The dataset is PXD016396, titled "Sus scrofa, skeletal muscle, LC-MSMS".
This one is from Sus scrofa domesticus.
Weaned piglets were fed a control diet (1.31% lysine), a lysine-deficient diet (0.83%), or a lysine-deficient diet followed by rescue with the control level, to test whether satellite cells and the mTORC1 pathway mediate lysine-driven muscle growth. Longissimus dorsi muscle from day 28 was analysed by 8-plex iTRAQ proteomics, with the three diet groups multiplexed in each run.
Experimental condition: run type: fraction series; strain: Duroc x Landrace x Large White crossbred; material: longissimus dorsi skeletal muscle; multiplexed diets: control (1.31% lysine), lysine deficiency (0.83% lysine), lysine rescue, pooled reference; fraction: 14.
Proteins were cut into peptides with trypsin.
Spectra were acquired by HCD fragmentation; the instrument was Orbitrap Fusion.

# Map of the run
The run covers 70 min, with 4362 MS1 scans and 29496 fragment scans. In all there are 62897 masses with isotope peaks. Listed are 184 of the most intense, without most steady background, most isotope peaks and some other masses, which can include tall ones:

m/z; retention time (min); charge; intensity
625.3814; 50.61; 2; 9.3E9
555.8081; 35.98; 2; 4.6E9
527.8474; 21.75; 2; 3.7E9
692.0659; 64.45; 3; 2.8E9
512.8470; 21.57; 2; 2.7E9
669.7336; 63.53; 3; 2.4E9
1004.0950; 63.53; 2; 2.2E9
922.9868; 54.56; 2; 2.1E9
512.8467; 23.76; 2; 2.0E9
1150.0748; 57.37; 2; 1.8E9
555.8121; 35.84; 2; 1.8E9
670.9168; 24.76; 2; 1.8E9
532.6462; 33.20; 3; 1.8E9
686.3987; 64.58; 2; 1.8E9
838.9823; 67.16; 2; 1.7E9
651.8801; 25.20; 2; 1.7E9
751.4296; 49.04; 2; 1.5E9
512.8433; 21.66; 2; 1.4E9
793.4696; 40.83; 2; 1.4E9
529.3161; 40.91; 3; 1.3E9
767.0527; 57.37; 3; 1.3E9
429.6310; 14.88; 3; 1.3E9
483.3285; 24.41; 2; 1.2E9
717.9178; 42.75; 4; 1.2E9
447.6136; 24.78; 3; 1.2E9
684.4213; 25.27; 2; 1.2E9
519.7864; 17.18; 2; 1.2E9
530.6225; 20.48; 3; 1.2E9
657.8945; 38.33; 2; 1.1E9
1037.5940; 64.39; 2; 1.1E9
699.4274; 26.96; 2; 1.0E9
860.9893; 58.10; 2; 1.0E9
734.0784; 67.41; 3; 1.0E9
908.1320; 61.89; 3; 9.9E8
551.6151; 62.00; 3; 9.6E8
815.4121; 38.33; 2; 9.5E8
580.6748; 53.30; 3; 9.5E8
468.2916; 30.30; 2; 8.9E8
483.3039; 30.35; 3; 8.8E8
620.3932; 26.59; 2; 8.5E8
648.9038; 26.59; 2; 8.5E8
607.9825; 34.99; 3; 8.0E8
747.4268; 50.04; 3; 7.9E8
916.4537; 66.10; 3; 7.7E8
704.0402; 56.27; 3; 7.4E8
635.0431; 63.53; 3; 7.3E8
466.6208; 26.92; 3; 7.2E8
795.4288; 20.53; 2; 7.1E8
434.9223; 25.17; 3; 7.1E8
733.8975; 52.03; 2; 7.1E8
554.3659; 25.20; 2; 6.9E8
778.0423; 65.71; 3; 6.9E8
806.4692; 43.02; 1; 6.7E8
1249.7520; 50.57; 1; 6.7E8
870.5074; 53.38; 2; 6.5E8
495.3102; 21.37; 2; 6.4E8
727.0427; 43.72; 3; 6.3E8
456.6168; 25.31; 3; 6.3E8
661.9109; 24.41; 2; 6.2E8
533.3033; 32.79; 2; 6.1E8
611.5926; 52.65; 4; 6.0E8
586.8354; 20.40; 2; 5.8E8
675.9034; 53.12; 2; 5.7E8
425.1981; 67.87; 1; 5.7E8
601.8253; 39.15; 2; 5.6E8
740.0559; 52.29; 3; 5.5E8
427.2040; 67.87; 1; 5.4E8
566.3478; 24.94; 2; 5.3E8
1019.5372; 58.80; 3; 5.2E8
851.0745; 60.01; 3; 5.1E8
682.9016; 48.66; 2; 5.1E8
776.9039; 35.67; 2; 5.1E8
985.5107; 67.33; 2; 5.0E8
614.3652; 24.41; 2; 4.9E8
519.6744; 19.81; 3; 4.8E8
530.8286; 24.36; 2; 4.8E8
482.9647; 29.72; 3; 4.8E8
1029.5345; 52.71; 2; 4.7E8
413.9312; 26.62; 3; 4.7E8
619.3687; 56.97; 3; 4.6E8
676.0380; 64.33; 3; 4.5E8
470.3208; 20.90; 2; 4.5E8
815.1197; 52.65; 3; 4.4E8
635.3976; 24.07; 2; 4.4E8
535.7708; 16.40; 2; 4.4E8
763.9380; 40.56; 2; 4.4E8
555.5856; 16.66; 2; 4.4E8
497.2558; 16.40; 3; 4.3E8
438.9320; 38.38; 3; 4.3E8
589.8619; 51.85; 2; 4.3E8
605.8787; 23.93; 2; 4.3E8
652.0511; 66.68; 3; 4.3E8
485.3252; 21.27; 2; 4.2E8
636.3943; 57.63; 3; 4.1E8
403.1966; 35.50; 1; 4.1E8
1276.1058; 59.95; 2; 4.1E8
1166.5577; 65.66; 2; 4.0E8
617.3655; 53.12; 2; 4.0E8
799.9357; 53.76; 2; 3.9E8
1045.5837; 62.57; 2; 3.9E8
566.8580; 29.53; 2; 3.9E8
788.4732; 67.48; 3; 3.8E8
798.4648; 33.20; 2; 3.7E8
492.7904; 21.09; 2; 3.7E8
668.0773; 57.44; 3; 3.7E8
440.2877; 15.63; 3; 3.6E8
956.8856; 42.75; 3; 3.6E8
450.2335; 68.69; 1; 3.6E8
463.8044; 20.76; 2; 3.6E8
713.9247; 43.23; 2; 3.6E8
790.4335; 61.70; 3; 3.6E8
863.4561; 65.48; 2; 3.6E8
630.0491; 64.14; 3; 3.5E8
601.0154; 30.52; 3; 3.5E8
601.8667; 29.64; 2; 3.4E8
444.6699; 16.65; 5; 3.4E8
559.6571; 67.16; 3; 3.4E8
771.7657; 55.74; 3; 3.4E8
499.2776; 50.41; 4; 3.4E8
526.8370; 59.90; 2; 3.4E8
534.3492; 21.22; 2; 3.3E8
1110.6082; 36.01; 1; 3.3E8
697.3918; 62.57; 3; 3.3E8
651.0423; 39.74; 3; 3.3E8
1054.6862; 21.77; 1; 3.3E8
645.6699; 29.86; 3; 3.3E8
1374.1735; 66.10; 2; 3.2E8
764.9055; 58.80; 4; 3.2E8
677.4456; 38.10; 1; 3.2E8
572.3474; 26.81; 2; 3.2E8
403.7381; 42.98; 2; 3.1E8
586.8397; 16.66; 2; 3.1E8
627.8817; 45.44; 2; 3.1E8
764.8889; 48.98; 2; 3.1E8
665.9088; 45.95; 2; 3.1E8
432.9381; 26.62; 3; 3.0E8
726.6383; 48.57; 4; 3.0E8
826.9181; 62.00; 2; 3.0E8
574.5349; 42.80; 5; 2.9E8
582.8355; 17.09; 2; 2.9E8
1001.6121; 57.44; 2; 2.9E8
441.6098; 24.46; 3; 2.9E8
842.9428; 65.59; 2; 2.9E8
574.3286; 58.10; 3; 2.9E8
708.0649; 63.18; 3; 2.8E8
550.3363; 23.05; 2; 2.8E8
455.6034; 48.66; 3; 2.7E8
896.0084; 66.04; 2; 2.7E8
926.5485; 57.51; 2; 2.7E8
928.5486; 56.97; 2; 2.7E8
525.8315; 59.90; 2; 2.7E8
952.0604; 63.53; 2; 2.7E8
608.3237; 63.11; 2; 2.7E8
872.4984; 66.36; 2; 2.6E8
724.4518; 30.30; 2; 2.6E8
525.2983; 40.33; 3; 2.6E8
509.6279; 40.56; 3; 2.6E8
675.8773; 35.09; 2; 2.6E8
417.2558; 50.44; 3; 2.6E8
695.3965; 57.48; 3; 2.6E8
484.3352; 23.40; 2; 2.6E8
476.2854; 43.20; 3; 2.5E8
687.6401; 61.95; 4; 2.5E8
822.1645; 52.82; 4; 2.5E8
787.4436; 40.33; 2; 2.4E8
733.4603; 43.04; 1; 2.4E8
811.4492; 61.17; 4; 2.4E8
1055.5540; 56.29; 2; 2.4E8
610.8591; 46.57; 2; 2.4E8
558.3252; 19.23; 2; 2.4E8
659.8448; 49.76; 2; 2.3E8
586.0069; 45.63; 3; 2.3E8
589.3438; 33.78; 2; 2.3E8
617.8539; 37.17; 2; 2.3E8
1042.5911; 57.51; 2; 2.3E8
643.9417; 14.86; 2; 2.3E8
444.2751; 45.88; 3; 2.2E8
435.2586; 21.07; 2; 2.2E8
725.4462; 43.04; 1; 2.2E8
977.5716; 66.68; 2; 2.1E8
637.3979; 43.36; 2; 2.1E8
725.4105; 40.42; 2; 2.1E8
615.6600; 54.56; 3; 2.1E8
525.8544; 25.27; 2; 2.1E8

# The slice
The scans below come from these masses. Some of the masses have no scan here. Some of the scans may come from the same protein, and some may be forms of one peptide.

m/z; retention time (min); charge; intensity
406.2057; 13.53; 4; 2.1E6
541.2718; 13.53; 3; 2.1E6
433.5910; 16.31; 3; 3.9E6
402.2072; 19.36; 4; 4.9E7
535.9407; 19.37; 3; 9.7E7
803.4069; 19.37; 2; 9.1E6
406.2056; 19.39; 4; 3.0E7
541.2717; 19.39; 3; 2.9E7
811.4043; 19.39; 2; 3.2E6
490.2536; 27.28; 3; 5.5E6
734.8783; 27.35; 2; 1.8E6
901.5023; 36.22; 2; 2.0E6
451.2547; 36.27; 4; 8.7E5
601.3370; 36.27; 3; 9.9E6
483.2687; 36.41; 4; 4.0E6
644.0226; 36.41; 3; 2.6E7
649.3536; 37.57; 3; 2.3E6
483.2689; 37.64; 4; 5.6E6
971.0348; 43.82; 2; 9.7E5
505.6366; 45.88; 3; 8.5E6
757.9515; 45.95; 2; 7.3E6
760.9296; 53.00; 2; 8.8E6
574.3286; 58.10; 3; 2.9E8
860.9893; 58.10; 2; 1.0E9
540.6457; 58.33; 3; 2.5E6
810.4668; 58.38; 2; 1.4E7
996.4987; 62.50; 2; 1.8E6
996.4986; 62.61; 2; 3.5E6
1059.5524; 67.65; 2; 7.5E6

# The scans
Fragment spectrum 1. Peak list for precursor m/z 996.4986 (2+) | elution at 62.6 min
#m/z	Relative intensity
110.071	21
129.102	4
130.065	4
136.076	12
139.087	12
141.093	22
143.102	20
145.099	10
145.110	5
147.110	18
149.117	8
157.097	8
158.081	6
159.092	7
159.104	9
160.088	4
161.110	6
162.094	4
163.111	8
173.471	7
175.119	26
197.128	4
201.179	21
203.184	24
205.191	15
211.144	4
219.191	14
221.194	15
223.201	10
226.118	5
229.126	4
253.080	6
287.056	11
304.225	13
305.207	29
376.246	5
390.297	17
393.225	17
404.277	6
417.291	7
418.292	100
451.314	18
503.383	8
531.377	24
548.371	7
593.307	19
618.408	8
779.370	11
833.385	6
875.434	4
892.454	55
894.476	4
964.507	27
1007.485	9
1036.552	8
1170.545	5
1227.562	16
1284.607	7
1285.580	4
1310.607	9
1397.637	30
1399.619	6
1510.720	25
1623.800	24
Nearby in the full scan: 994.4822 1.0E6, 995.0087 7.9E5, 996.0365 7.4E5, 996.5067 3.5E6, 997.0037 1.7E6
Peak identities: 175.119 = y1 | 393.225 = y3 | 593.307 = y5 | 779.370 = y7 | 892.454 = y8 | 1007.485 = y9 | 1170.545 = y10 | 1227.562 = y11 | 418.292 = b1 | 531.377 = b2 | 618.408 = b3 | 229.126 = y2-NH3 | 875.434 = y8-NH3 | 1310.607 = y12-CH4SO | 1397.637 = y13-CH4SO | 1510.720 = y14-CH4SO | 390.297 = a1 | 503.383 = a2 | 964.507 = precursor-CH4SO++ | 136.076 = immonium Y
Putative peptide: (itraq8)-LISM(ox)GYDLGEAEFAR - 99%
From: F-actin cross-linking protein (ACTN2, F1RHL9)

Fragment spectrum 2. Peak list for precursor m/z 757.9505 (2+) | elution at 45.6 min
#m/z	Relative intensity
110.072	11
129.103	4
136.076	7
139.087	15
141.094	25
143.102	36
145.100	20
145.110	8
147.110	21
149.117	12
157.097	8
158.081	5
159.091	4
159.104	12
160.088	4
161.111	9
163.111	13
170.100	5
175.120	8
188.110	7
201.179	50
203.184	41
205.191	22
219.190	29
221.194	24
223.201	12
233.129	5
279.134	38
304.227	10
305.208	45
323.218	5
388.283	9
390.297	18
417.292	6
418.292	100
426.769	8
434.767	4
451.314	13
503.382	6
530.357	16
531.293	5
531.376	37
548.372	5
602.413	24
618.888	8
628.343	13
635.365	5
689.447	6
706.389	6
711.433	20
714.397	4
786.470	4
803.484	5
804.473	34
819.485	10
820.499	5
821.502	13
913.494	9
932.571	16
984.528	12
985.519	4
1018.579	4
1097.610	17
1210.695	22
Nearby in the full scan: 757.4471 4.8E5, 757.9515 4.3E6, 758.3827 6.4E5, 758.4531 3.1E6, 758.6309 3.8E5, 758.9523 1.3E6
Peak identities: 279.134 = y2 | 711.433 = y3 | 913.494 = y5 | 984.528 = y6 | 1097.610 = y7 | 418.292 = b1 | 531.376 = b2 | 602.413 = b3 | 689.447 = b4 | 804.473 = b5 | 618.888 = b6++ | 786.470 = b5-H2O | 390.297 = a1 | 503.382 = a2 | 635.365 = int. SDK(itraq8) | 136.076 = immonium Y
Putative peptide: (itraq8)-ILASDK(itraq8)PY - 98%
From: F-actin cross-linking protein (ACTN2, F1RHL9)

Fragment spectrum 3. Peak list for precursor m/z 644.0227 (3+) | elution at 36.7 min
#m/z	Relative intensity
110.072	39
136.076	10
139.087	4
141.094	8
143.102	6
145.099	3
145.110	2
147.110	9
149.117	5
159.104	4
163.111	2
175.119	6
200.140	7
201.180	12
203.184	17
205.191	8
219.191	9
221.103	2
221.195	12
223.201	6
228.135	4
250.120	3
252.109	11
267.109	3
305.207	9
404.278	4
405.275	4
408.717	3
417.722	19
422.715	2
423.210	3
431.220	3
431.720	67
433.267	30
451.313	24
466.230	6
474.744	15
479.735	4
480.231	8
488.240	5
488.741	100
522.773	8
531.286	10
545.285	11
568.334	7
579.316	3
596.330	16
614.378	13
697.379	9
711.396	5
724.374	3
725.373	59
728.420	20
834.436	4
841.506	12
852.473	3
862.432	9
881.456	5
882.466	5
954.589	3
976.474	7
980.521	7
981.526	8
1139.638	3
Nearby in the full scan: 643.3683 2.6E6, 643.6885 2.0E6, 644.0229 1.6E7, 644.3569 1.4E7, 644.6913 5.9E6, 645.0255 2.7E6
Peak identities: 451.313 = y1 | 614.378 = y2 | 728.420 = y3 | 841.506 = y4 | 954.589 = y5 | 433.267 = b1 | 596.330 = b2 | 725.373 = b3 | 862.432 = b4 | 431.720 = b4++ | 976.474 = b5 | 488.741 = b5++ | 545.285 = b6++ | 711.396 = y3-NH3 | 422.715 = b4-H2O++ | 423.210 = b4-NH3++ | 479.735 = b5-H2O++ | 480.231 = b5-NH3++ | 405.275 = a1 | 568.334 = a2 | 697.379 = a3 | 834.436 = a4 | 200.140 = int. NI-CO | 228.135 = int. NI | 252.109 = int. HN | 267.109 = int. EH | 110.072 = immonium H | 136.076 = immonium Y
Putative peptide: (itraq8)-QYEHNIINYK(itraq8) - 99%
From: F-actin cross-linking protein (ACTN2, F1RHL9)

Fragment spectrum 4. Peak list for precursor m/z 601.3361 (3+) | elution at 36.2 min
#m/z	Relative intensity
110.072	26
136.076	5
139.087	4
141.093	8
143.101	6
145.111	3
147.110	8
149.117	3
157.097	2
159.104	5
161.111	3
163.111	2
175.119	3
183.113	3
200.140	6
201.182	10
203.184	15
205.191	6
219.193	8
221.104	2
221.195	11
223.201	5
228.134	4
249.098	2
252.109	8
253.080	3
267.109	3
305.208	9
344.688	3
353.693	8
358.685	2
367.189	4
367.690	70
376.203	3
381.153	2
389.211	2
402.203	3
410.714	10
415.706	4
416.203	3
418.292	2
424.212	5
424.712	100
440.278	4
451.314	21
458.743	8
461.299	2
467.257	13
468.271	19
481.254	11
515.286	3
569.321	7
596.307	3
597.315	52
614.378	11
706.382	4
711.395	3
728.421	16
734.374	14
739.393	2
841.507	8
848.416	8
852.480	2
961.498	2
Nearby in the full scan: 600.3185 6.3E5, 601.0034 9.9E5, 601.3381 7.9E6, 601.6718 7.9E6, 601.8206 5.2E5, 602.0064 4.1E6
Compared with scan 3, this peptide measures about 128.06 Da lighter. Shared peaks include scan 3's y1, y2, y3 and y4. Moved by the same mass, divided by the ion's charge: scan 3's b2 to 468.271 (b1 here), b3 to 597.315 (b2 here), b4 to 734.374 (b3 here), b4++ to 367.690 (b3++ here), b5 to 848.416 (b4 here).
Peak identities: 451.314 = y1 | 614.378 = y2 | 728.421 = y3 | 841.507 = y4 | 468.271 = b1 | 597.315 = b2 | 734.374 = b3 | 367.690 = b3++ | 848.416 = b4 | 424.712 = b4++ | 961.498 = b5 | 481.254 = b5++ | 711.395 = y3-NH3 | 358.685 = b3-H2O++ | 415.706 = b4-H2O++ | 416.203 = b4-NH3++ | 440.278 = a1 | 569.321 = a2 | 706.382 = a3 | 200.140 = int. NI-CO | 228.134 = int. NI | 249.098 = int. EH-H2O | 252.109 = int. HN | 267.109 = int. EH | 381.153 = int. EHN | 110.072 = immonium H | 136.076 = immonium Y
Putative peptide: (itraq8)-YEHNIINYK(itraq8) - 99%
From: F-actin cross-linking protein (ACTN2, F1RHL9)

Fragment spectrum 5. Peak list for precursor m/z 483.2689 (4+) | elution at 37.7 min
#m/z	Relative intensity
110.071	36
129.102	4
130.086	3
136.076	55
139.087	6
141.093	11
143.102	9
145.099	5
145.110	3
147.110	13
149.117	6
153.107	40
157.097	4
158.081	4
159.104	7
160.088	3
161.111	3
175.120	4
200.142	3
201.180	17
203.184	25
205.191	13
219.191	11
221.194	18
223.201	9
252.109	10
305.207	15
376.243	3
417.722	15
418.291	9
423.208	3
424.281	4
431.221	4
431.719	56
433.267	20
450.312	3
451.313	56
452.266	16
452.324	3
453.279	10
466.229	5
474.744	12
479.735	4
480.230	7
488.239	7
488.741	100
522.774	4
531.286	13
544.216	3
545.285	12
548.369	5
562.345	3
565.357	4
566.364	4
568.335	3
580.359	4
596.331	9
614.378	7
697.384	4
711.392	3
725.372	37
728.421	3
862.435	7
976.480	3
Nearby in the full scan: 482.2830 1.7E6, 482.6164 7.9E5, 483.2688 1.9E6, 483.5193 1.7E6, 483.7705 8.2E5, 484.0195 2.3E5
The same neutral mass as scan 3, at another charge. Shared peaks include scan 3's b4, b4++, b5, b5++, b6++, y1, y2 and y3.
Peak identities: 451.313 = y1 | 614.378 = y2 | 728.421 = y3 | 433.267 = b1 | 596.331 = b2 | 725.372 = b3 | 862.435 = b4 | 431.719 = b4++ | 976.480 = b5 | 488.741 = b5++ | 545.285 = b6++ | 711.392 = y3-NH3 | 423.208 = b4-NH3++ | 479.735 = b5-H2O++ | 480.230 = b5-NH3++ | 568.335 = a2 | 697.384 = a3 | 252.109 = int. HN | 544.216 = int. YEHN | 110.071 = immonium H | 136.076 = immonium Y
Putative peptide: (itraq8)-QYEHNIINYK(itraq8) - 99%
From: F-actin cross-linking protein (ACTN2, F1RHL9)

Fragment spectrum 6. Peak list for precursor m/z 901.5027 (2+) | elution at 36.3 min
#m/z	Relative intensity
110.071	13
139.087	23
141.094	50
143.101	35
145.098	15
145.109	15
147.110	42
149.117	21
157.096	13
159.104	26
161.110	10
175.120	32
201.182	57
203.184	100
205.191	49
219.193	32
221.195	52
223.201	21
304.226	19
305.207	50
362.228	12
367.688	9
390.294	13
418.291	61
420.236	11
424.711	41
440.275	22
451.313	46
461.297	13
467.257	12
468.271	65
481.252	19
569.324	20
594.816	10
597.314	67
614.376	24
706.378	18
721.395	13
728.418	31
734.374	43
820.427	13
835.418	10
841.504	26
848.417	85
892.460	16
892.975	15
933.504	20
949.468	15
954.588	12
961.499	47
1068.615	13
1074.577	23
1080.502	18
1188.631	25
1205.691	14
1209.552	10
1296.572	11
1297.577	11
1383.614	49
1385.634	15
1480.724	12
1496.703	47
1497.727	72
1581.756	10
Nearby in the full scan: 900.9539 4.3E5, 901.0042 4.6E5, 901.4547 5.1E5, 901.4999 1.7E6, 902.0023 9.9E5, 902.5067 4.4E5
Same neutral mass as scan 4, in a different charge state and at about the same time. Recurring here: scan 4's b4, b4++, b5, b5++, y1, y2, y3 and y4.
Peak identities: 451.313 = y1 | 614.376 = y2 | 728.418 = y3 | 841.504 = y4 | 954.588 = y5 | 1068.615 = y6 | 1205.691 = y7 | 468.271 = b1 | 597.314 = b2 | 734.374 = b3 | 848.417 = b4 | 424.711 = b4++ | 961.499 = b5 | 481.252 = b5++ | 1074.577 = b6 | 1188.631 = b7 | 594.816 = b7++ | 440.275 = a1 | 569.324 = a2 | 706.378 = a3 | 933.504 = a5 | 892.975 = precursor-NH3++ | 110.071 = immonium H
Putative peptide: (itraq8)-YEHNIINYK(itraq8) - 99%
From: F-actin cross-linking protein (ACTN2, F1RHL9)

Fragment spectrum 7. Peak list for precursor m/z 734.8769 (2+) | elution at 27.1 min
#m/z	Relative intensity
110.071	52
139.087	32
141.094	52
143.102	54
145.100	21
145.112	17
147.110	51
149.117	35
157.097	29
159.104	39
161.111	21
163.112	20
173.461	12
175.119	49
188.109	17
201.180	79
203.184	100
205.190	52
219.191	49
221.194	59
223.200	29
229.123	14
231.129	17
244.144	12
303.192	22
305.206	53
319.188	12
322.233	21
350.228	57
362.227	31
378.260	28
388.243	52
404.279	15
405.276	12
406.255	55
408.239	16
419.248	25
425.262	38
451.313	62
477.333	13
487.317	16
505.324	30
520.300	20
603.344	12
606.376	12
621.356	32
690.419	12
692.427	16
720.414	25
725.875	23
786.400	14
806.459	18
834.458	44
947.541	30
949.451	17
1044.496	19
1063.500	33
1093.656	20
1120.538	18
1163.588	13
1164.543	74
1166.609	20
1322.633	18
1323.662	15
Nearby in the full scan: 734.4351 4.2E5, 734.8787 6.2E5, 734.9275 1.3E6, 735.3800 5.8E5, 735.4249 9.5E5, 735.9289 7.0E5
Peak identities: 175.119 = y1 | 425.262 = y3 | 786.400 = y6 | 949.451 = y7 | 1063.500 = y8 | 406.255 = b1 | 520.300 = b2 | 1044.496 = b6 | 408.239 = y3-NH3 | 1164.543 = b7-NH3 | 378.260 = a1 | 725.875 = precursor-H2O++ | 110.071 = immonium H
Putative peptide: (itraq8)-TNYTMEHIR - 98%
From: F-actin cross-linking protein (ACTN2, F1RHL9)

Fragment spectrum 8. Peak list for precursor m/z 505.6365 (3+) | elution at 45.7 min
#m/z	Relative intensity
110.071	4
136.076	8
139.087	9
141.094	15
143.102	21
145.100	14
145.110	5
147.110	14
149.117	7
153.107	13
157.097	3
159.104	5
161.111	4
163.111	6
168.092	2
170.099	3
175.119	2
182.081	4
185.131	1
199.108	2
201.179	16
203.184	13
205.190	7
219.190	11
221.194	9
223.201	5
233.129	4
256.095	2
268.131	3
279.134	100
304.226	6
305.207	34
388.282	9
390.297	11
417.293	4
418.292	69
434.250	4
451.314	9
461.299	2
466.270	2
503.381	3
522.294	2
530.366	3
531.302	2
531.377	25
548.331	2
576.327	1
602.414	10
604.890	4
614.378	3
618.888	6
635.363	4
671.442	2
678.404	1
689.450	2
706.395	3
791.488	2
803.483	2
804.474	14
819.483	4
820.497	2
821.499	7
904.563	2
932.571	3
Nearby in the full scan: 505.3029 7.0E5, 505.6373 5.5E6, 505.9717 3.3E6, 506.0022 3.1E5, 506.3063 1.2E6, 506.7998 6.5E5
Same neutral mass as scan 2, in a different charge state and at about the same time. Recurring here: that scan's b1, b2, b3, b4, b5, b6++ and y2.
Peak identities: 182.081 = y1 | 279.134 = y2 | 418.292 = b1 | 531.377 = b2 | 602.414 = b3 | 689.450 = b4 | 804.474 = b5 | 618.888 = b6++ | 671.442 = b4-H2O | 390.297 = a1 | 503.381 = a2 | 548.331 = int. DK(itraq8) | 635.363 = int. SDK(itraq8) | 136.076 = immonium Y
Putative peptide: (itraq8)-ILASDK(itraq8)PY - 99%
From: F-actin cross-linking protein (ACTN2, F1RHL9)

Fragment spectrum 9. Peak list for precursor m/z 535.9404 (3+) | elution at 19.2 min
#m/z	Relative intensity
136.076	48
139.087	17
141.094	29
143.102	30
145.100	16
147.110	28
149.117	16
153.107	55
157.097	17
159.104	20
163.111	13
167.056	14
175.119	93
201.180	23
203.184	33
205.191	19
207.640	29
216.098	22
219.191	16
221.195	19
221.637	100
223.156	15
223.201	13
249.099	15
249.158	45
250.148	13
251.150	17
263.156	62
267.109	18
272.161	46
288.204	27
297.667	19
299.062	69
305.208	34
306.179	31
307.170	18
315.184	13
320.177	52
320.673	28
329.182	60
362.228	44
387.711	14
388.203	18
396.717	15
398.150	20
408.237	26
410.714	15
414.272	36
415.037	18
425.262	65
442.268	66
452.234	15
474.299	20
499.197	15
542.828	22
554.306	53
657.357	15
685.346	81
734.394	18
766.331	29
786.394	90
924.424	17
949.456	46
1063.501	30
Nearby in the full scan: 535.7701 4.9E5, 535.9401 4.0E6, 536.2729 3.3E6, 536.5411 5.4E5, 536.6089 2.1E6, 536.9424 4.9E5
Compared with scan 7, the neutral mass is about 137.06 Da heavier. The peaks in common include that scan's y1, y3, y6, y7 and y8. Moved by the same mass: scan 7's b2 to 657.357 (b3 here).
Peak identities: 175.119 = y1 | 288.204 = y2 | 425.262 = y3 | 554.306 = y4 | 685.346 = y5 | 786.394 = y6 | 949.456 = y7 | 1063.501 = y8 | 442.268 = b1 | 221.637 = b1++ | 272.161 = b2++ | 657.357 = b3 | 329.182 = b3++ | 410.714 = b4++ | 408.237 = y3-NH3 | 263.156 = b2-H2O++ | 320.177 = b3-H2O++ | 320.673 = b3-NH3++ | 452.234 = b5-H2O++ | 414.272 = a1 | 216.098 = int. TN | 223.156 = int. HI-CO | 249.099 = int. EH-H2O | 251.150 = int. HI | 267.109 = int. EH | 398.150 = int. MEH | 499.197 = int. TMEH | 136.076 = immonium Y
Putative peptide: (itraq8)-HTNYTMEHIR - 99%
From: F-actin cross-linking protein (ACTN2, F1RHL9)

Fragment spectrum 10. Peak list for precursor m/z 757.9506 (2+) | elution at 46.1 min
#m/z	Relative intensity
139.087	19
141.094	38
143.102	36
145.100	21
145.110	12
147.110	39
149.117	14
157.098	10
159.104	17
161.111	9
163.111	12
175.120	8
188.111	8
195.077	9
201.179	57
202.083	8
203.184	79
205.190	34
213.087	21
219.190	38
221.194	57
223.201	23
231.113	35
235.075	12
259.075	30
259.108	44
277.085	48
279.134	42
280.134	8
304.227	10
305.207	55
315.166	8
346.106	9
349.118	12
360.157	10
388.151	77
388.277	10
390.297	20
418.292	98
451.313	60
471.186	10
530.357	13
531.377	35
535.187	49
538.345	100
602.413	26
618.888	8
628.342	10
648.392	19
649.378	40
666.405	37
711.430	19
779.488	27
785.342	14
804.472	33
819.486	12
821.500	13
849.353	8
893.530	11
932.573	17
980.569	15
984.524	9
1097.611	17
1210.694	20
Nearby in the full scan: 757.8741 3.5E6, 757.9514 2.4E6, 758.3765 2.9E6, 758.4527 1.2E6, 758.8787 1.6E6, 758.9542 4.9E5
Same precursor as scan 2 and at about the same time. Shared peaks include scan 2's b2, b3, b5, b6++, y2, y3, y6 and y7.
Peak identities: 279.134 = y2 | 711.430 = y3 | 984.524 = y6 | 1097.611 = y7 | 418.292 = b1 | 531.377 = b2 | 602.413 = b3 | 804.472 = b5 | 618.888 = b6++ | 390.297 = a1
Putative peptide: (itraq8)-ILASDK(itraq8)PY - 95%
From: F-actin cross-linking protein (ACTN2, F1RHL9)

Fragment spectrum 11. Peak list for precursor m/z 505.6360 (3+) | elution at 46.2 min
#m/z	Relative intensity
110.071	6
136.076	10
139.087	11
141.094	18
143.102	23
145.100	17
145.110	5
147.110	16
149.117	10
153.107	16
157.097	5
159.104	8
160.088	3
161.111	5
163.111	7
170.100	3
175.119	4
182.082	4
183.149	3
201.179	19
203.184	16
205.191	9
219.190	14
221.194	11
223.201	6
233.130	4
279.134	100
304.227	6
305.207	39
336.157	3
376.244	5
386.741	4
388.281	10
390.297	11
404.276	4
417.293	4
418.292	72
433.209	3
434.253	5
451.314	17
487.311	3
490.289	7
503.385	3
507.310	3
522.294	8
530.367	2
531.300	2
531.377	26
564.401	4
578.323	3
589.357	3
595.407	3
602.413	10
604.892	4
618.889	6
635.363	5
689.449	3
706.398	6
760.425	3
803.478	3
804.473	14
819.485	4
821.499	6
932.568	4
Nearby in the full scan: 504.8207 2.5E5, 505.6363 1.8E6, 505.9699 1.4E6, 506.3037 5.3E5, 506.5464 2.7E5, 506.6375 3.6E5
Same neutral mass as scan 2, in a different charge state. Recurring here: scan 2's b1, b2, b3, b4, b5, b6++ and y2.
Peak identities: 182.082 = y1 | 279.134 = y2 | 418.292 = b1 | 531.377 = b2 | 602.413 = b3 | 689.449 = b4 | 804.473 = b5 | 618.889 = b6++ | 390.297 = a1 | 503.385 = a2 | 635.363 = int. SDK(itraq8) | 706.398 = int. ASDK(itraq8) | 136.076 = immonium Y
Putative peptide: (itraq8)-ILASDK(itraq8)PY - 99%
From: F-actin cross-linking protein (ACTN2, F1RHL9)

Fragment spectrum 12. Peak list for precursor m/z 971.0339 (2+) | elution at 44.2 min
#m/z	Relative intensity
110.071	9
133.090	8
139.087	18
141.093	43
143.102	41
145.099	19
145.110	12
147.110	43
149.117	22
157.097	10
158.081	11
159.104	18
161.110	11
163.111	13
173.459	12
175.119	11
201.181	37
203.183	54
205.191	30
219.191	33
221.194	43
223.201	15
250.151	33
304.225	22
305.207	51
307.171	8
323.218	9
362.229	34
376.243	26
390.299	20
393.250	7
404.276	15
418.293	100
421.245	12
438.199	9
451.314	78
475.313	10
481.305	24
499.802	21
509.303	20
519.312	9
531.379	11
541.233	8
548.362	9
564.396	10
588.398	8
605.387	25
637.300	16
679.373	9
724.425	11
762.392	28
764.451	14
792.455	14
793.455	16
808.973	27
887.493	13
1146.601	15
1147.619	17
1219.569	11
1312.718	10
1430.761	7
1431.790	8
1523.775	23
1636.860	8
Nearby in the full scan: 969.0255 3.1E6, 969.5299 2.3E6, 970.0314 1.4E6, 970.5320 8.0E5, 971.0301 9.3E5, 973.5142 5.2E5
Peak identities: 451.314 = y1 | 564.396 = y2 | 724.425 = y3 | 887.493 = y4 | 1523.775 = y10 | 762.392 = y10++ | 418.293 = b1 | 390.299 = a1
Putative peptide: (itraq8)-LPPDQAQYC(cam)IK(itraq8) - 99%
From: F-actin cross-linking protein (ACTN2, F1RHL9)

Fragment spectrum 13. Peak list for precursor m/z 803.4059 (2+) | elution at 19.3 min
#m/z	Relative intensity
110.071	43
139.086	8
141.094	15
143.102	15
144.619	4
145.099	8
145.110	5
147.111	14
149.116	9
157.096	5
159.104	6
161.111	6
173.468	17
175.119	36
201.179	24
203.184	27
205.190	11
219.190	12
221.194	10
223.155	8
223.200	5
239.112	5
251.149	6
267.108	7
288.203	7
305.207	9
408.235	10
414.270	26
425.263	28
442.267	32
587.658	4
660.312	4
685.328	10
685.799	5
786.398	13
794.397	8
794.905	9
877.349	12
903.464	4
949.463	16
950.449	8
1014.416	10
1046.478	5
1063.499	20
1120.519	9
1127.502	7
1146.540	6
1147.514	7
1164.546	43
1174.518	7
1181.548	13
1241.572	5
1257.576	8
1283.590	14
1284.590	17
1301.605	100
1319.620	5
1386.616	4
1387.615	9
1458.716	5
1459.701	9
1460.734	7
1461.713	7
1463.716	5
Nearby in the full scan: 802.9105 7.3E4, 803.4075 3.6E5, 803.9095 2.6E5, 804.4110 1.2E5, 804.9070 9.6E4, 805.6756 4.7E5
The same neutral mass as scan 9, in a different charge state and at about the same time. The peaks in common include scan 9's b1, y1, y2, y3, y6, y7 and y8.
Peak identities: 175.119 = y1 | 288.203 = y2 | 425.263 = y3 | 786.398 = y6 | 949.463 = y7 | 1063.499 = y8 | 1164.546 = y9 | 442.267 = b1 | 1181.548 = b7 | 408.235 = y3-NH3 | 1046.478 = y8-NH3 | 1146.540 = y9-H2O | 1147.514 = y9-NH3 | 903.464 = b5-H2O | 1301.605 = b8-NH3 | 414.270 = a1 | 794.397 = precursor-H2O++ | 794.905 = precursor-NH3++ | 223.155 = int. HI-CO | 239.112 = int. EH-CO | 251.149 = int. HI | 267.108 = int. EH | 110.071 = immonium H
Putative peptide: (itraq8)-HTNYTMEHIR - 99%
From: F-actin cross-linking protein (ACTN2, F1RHL9)

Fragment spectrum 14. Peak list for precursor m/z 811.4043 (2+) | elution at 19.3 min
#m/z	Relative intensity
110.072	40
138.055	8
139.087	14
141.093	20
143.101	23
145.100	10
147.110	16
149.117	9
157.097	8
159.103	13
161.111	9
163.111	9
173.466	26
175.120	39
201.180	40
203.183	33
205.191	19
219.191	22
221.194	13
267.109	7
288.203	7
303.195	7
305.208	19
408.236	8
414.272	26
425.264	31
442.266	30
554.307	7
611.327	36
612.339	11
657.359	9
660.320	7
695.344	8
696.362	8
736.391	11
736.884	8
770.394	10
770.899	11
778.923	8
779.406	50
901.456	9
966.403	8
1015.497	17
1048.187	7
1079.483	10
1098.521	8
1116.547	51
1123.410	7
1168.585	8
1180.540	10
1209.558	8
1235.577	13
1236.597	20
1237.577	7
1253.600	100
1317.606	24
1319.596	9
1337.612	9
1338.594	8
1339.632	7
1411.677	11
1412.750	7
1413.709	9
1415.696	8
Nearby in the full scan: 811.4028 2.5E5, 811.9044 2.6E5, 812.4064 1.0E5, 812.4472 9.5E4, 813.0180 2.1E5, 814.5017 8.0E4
Against scan 9, this peptide measures about 15.99 Da heavier. The peaks in common include that scan's b1, b3, y1, y2, y3 and y4. Moved by the same mass: scan 9's y8 to 1079.483.
Peak identities: 175.120 = y1 | 288.203 = y2 | 425.264 = y3 | 554.307 = y4 | 1079.483 = y8 | 1180.540 = y9 | 442.266 = b1 | 657.359 = b3 | 408.236 = y3-NH3 | 901.456 = y7-CH4SO | 1015.497 = y8-CH4SO | 1116.547 = y9-CH4SO | 1317.606 = b8-NH3 | 414.272 = a1 | 779.406 = precursor-CH4SO++ | 110.072 = immonium H
Putative peptide: (itraq8)-HTNYTM(ox)EHIR - 99%
From: F-actin cross-linking protein (ACTN2, F1RHL9)

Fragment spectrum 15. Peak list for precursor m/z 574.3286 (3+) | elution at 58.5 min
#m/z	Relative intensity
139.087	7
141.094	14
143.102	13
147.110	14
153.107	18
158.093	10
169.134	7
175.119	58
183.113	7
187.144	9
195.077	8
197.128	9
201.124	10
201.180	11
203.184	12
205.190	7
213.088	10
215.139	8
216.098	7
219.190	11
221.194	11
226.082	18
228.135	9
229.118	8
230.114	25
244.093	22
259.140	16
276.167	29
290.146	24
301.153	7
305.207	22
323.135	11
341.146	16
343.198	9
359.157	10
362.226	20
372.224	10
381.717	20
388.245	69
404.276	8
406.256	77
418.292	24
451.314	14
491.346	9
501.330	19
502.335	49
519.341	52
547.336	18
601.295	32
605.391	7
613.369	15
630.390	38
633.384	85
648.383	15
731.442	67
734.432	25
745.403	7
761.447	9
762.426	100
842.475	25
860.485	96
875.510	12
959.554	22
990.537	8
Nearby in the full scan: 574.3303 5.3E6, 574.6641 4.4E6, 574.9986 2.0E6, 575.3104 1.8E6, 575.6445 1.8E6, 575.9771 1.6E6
Peak identities: 175.119 = y1 | 276.167 = y2 | 502.335 = y4 | 630.390 = y5 | 731.442 = y6 | 860.485 = y7 | 959.554 = y8 | 406.256 = b1 | 519.341 = b2 | 633.384 = b3 | 762.426 = b4 | 990.537 = b6 | 158.093 = y1-NH3 | 259.140 = y2-NH3 | 372.224 = y3-NH3 | 613.369 = y5-NH3 | 842.475 = y7-H2O | 501.330 = b2-H2O | 745.403 = b4-NH3 | 491.346 = a2 | 605.391 = a3 | 734.432 = a4 | 187.144 = int. LT-CO | 197.128 = int. LT-H2O | 201.124 = int. EV-CO | 215.139 = int. LT | 216.098 = int. NE-CO | 226.082 = int. NE-H2O | 228.135 = int. IN | 229.118 = int. EV | 230.114 = int. TQ | 244.093 = int. NE | 341.146 = int. ETQ-H2O | 343.198 = int. TQI | 359.157 = int. ETQ
Putative peptide: (itraq8)-TINEVETQILTR - 99%
From: F-actin cross-linking protein (ACTN2, F1RHL9)

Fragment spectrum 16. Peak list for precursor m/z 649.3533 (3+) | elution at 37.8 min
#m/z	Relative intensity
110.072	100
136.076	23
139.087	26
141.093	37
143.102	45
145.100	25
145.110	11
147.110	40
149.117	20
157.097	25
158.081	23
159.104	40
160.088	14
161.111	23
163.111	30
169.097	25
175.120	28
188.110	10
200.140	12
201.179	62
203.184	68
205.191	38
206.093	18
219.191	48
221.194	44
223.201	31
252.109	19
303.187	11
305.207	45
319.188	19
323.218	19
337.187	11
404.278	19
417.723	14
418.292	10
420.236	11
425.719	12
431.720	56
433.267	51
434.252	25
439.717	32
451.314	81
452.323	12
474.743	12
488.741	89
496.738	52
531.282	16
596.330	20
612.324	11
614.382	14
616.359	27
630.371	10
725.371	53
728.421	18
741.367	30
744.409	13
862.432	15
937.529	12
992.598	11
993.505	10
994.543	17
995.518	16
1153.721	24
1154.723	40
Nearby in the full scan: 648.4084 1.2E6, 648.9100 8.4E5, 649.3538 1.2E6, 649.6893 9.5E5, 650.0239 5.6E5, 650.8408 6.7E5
Peak identities: none made
Putative peptide: no confident match

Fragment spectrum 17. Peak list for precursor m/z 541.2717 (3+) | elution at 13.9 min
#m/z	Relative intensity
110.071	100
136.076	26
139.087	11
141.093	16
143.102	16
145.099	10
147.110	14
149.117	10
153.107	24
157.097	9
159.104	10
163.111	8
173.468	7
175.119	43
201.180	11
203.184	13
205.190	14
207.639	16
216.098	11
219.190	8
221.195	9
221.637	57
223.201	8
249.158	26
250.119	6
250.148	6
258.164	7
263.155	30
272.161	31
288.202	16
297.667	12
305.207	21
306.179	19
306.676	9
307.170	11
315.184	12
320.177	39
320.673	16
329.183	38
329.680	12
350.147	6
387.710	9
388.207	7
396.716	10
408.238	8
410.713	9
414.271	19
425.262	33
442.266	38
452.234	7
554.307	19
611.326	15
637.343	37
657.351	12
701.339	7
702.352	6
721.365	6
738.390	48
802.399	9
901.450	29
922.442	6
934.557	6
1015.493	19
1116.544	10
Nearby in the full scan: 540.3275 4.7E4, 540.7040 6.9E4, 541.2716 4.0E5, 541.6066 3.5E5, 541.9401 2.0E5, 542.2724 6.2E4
The same neutral mass as scan 14, at another charge, but 5 min earlier. The peaks in common include scan 14's b1, b3, y1, y2, y3 and y4.
Peak identities: 175.119 = y1 | 288.202 = y2 | 425.262 = y3 | 554.307 = y4 | 701.339 = y5 | 802.399 = y6 | 442.266 = b1 | 221.637 = b1++ | 272.161 = b2++ | 657.351 = b3 | 329.183 = b3++ | 410.713 = b4++ | 408.238 = y3-NH3 | 637.343 = y5-CH4SO | 738.390 = y6-CH4SO | 901.450 = y7-CH4SO | 1015.493 = y8-CH4SO | 1116.544 = y9-CH4SO | 263.155 = b2-H2O++ | 320.177 = b3-H2O++ | 320.673 = b3-NH3++ | 452.234 = b5-H2O++ | 414.271 = a1 | 216.098 = int. TN | 110.071 = immonium H | 136.076 = immonium Y
Putative peptide: (itraq8)-HTNYTM(ox)EHIR - 99%
From: F-actin cross-linking protein (ACTN2, F1RHL9)

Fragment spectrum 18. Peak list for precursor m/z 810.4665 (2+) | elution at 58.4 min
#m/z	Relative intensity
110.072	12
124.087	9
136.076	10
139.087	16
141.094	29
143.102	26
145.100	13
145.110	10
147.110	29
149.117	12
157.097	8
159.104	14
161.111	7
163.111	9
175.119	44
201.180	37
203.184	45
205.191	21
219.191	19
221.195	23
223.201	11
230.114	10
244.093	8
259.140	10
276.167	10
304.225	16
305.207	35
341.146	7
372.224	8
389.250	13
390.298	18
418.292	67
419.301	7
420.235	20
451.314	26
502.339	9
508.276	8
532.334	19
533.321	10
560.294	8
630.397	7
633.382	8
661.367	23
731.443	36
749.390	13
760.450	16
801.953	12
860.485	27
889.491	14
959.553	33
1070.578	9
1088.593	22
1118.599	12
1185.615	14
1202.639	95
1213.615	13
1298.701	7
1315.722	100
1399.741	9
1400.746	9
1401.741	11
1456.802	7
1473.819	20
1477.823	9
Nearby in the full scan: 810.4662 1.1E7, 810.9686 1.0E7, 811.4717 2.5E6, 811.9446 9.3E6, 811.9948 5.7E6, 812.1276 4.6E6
Against scan 15, this peptide measures about 101.05 Da lighter. Shared peaks include that scan's y1, y2, y4, y5, y6, y7 and y8. Shifted by that mass: scan 15's b2 to 418.292 (b1 here), b3 to 532.334 (b2 here), b6 to 889.491 (b5 here).
Peak identities: 175.119 = y1 | 276.167 = y2 | 389.250 = y3 | 502.339 = y4 | 630.397 = y5 | 731.443 = y6 | 860.485 = y7 | 959.553 = y8 | 1088.593 = y9 | 1202.639 = y10 | 418.292 = b1 | 532.334 = b2 | 760.450 = b4 | 889.491 = b5 | 1118.599 = b7 | 259.140 = y2-NH3 | 372.224 = y3-NH3 | 1070.578 = y9-H2O | 1185.615 = y10-NH3 | 390.298 = a1 | 633.382 = a3 | 801.953 = precursor-NH3++ | 230.114 = int. TQ | 244.093 = int. NE
Putative peptide: (itraq8)-INEVETQILTR - 99%
From: F-actin cross-linking protein (ACTN2, F1RHL9)

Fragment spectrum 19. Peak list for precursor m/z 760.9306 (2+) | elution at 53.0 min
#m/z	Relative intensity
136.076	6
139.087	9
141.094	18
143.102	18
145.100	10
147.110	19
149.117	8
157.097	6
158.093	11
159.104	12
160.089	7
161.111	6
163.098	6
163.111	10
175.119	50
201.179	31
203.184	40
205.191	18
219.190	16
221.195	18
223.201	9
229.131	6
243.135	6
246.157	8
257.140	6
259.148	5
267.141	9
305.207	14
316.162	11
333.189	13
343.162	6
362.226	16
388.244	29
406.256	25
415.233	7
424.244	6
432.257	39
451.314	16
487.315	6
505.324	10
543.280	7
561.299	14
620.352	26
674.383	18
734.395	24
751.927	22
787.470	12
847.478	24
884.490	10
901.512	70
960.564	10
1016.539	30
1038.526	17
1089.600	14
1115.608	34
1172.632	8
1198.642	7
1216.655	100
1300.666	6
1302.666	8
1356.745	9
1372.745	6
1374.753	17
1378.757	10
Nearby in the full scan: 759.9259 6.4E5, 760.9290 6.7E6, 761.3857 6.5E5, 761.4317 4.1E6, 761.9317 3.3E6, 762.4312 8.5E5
Peak identities: 175.119 = y1 | 246.157 = y2 | 333.189 = y3 | 432.257 = y4 | 561.299 = y5 | 674.383 = y6 | 787.470 = y7 | 901.512 = y8 | 1016.539 = y9 | 1115.608 = y10 | 406.256 = b1 | 505.324 = b2 | 620.352 = b3 | 734.395 = b4 | 847.478 = b5 | 960.564 = b6 | 1089.600 = b7 | 158.093 = y1-NH3 | 229.131 = y2-NH3 | 316.162 = y3-NH3 | 415.233 = y4-NH3 | 884.490 = y8-NH3 | 487.315 = b2-H2O | 751.927 = precursor-H2O++ | 243.135 = int. LE | 343.162 = int. DNL
Putative peptide: (itraq8)-TVDNLLEVSAR - 99%
From: Heat shock protein beta-2 (A0A480KM31)

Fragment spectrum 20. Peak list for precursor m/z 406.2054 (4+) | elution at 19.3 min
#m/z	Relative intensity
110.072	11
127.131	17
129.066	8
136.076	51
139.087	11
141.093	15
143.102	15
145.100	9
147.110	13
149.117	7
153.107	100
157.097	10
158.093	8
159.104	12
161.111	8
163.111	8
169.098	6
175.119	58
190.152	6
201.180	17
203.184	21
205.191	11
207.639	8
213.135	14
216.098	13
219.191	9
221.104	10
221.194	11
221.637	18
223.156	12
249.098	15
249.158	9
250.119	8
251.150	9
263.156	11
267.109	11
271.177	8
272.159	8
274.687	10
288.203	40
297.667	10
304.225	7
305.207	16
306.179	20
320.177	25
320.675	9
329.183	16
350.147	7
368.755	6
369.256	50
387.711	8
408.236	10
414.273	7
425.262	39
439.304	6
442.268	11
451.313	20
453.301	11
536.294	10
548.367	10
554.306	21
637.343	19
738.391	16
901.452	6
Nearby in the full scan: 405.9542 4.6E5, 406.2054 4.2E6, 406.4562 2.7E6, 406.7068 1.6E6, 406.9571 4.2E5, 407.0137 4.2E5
The same neutral mass as scan 17, at another charge, but 5 min later. The peaks in common include that scan's b1, b1++, b3++, y1, y2, y3 and y4.
Peak identities: 175.119 = y1 | 288.203 = y2 | 425.262 = y3 | 213.135 = y3++ | 554.306 = y4 | 442.268 = b1 | 221.637 = b1++ | 329.183 = b3++ | 158.093 = y1-NH3 | 271.177 = y2-NH3 | 408.236 = y3-NH3 | 536.294 = y4-H2O | 637.343 = y5-CH4SO | 738.391 = y6-CH4SO | 901.452 = y7-CH4SO | 263.156 = b2-H2O++ | 320.177 = b3-H2O++ | 320.675 = b3-NH3++ | 414.273 = a1 | 110.072 = immonium H | 136.076 = immonium Y
Putative peptide: (itraq8)-HTNYTM(ox)EHIR - 99%
From: F-actin cross-linking protein (ACTN2, F1RHL9)

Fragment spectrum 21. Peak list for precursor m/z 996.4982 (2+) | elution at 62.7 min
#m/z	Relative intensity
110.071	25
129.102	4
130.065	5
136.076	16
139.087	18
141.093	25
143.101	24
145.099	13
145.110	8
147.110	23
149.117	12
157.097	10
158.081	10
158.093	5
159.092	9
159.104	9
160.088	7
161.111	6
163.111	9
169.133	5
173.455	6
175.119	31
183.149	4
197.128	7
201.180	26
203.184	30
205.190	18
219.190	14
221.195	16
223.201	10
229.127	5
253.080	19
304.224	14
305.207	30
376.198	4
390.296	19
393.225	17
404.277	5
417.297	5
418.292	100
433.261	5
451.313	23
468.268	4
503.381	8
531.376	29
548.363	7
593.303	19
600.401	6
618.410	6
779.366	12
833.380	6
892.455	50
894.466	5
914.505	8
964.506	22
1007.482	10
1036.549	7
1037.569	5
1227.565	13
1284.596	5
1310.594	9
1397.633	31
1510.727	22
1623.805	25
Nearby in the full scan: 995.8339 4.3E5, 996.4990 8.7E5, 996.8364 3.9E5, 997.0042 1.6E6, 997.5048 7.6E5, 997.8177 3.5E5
Same precursor as scan 1 and at about the same time. Shared peaks include scan 1's b3, y1, y3, y5, y7, y8, y9 and y11.
Peak identities: 175.119 = y1 | 393.225 = y3 | 593.303 = y5 | 779.366 = y7 | 892.455 = y8 | 1007.482 = y9 | 1227.565 = y11 | 418.292 = b1 | 531.376 = b2 | 618.410 = b3 | 158.093 = y1-NH3 | 229.127 = y2-NH3 | 376.198 = y3-NH3 | 1310.594 = y12-CH4SO | 1397.633 = y13-CH4SO | 1510.727 = y14-CH4SO | 600.401 = b3-H2O | 390.296 = a1 | 503.381 = a2 | 964.506 = precursor-CH4SO++ | 136.076 = immonium Y
Putative peptide: (itraq8)-LISM(ox)GYDLGEAEFAR - 99%
From: F-actin cross-linking protein (ACTN2, F1RHL9)

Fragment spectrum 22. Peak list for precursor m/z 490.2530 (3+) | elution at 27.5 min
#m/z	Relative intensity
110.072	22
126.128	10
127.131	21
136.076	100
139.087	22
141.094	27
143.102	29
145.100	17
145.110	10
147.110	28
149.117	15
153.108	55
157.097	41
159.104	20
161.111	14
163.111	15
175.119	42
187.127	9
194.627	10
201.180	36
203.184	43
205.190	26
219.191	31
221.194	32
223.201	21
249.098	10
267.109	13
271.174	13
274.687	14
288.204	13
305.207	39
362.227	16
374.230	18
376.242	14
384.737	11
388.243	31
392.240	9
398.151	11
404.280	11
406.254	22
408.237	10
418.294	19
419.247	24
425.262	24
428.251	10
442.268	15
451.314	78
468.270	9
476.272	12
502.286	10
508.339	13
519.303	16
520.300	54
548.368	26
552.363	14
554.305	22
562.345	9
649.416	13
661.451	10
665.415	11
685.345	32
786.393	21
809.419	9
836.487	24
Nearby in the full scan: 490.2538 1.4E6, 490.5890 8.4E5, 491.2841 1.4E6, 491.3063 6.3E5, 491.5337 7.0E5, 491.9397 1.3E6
The same neutral mass as scan 7, in a different charge state and at about the same time. Shared peaks include that scan's b2, y1, y3 and y6.
Peak identities: 175.119 = y1 | 288.204 = y2 | 425.262 = y3 | 554.305 = y4 | 685.345 = y5 | 786.393 = y6 | 520.300 = b2 | 271.174 = y2-NH3 | 408.237 = y3-NH3 | 398.151 = int. MEH | 110.072 = immonium H | 136.076 = immonium Y
Putative peptide: (itraq8)-TNYTMEHIR - 99%
From: F-actin cross-linking protein (ACTN2, F1RHL9)

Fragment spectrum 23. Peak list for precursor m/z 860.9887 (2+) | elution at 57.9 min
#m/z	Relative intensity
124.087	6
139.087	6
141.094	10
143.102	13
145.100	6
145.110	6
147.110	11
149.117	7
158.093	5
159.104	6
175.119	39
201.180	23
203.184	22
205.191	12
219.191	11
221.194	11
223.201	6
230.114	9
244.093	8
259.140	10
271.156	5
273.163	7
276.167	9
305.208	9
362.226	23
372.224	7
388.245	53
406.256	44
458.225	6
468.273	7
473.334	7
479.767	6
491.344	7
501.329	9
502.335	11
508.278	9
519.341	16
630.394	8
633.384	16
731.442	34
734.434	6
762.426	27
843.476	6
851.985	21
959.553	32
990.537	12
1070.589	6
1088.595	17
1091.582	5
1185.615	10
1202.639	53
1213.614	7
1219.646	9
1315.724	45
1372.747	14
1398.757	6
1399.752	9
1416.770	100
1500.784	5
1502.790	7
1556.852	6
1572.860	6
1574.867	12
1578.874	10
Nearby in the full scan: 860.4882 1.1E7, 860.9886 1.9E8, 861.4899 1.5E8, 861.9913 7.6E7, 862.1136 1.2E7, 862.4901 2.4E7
Same neutral mass as scan 15, at another charge. The peaks in common include scan 15's b4, b6, y1, y2, y4, y5, y6 and y8.
Peak identities: 175.119 = y1 | 276.167 = y2 | 502.335 = y4 | 630.394 = y5 | 731.442 = y6 | 959.553 = y8 | 1088.595 = y9 | 1202.639 = y10 | 1315.724 = y11 | 519.341 = b2 | 633.384 = b3 | 762.426 = b4 | 990.537 = b6 | 1091.582 = b7 | 1219.646 = b8 | 158.093 = y1-NH3 | 259.140 = y2-NH3 | 372.224 = y3-NH3 | 1070.589 = y9-H2O | 1185.615 = y10-NH3 | 501.329 = b2-H2O | 734.434 = a4 | 851.985 = precursor-H2O++ | 230.114 = int. TQ | 244.093 = int. NE | 458.225 = int. VETQ
Putative peptide: (itraq8)-TINEVETQILTR - 99%
From: F-actin cross-linking protein (ACTN2, F1RHL9)

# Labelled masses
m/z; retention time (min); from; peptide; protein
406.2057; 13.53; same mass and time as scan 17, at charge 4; (itraq8)-HTNYTM(ox)EHIR; ACTN2
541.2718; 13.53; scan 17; (itraq8)-HTNYTM(ox)EHIR; ACTN2
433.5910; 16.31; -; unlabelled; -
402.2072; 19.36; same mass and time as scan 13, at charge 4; (itraq8)-HTNYTMEHIR; ACTN2
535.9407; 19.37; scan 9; (itraq8)-HTNYTMEHIR; ACTN2
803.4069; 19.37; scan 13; (itraq8)-HTNYTMEHIR; ACTN2
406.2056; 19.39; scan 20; (itraq8)-HTNYTM(ox)EHIR; ACTN2
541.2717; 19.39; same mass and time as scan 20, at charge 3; (itraq8)-HTNYTM(ox)EHIR; ACTN2
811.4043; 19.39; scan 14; (itraq8)-HTNYTM(ox)EHIR; ACTN2
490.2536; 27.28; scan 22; (itraq8)-TNYTMEHIR; ACTN2
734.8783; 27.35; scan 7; (itraq8)-TNYTMEHIR; ACTN2
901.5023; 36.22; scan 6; (itraq8)-YEHNIINYK(itraq8); ACTN2
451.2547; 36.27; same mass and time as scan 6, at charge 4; (itraq8)-YEHNIINYK(itraq8); ACTN2
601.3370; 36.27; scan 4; (itraq8)-YEHNIINYK(itraq8); ACTN2
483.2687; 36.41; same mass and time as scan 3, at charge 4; (itraq8)-QYEHNIINYK(itraq8); ACTN2
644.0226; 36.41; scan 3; (itraq8)-QYEHNIINYK(itraq8); ACTN2
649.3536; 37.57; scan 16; unlabelled; -
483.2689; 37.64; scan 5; (itraq8)-QYEHNIINYK(itraq8); ACTN2
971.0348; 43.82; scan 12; (itraq8)-LPPDQAQYC(cam)IK(itraq8); ACTN2
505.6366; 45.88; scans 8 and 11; (itraq8)-ILASDK(itraq8)PY; ACTN2
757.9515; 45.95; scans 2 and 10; (itraq8)-ILASDK(itraq8)PY; ACTN2
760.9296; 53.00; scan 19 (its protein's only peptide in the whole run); (itraq8)-TVDNLLEVSAR; Heat shock protein beta-2 (A0A480KM31) (rests on one peptide)
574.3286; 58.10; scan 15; (itraq8)-TINEVETQILTR; ACTN2
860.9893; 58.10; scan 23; (itraq8)-TINEVETQILTR; ACTN2
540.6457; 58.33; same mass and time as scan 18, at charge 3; (itraq8)-INEVETQILTR; ACTN2
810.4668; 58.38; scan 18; (itraq8)-INEVETQILTR; ACTN2
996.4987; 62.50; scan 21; (itraq8)-LISM(ox)GYDLGEAEFAR; ACTN2
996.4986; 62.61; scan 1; (itraq8)-LISM(ox)GYDLGEAEFAR; ACTN2
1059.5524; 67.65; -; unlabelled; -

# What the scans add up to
- Scans 1, 2, 3, 4, 5, 6, 7, 8, 9, 10, 11, 12, 13, 14, 15, 17, 18, 20, 21, 22 and 23: 9 peptides of F-actin cross-linking protein (ACTN2, F1RHL9). These scans cover residues 680-689, 712-721, 734-745, 782-796, 837-844 and 854-864 of its 894 residues.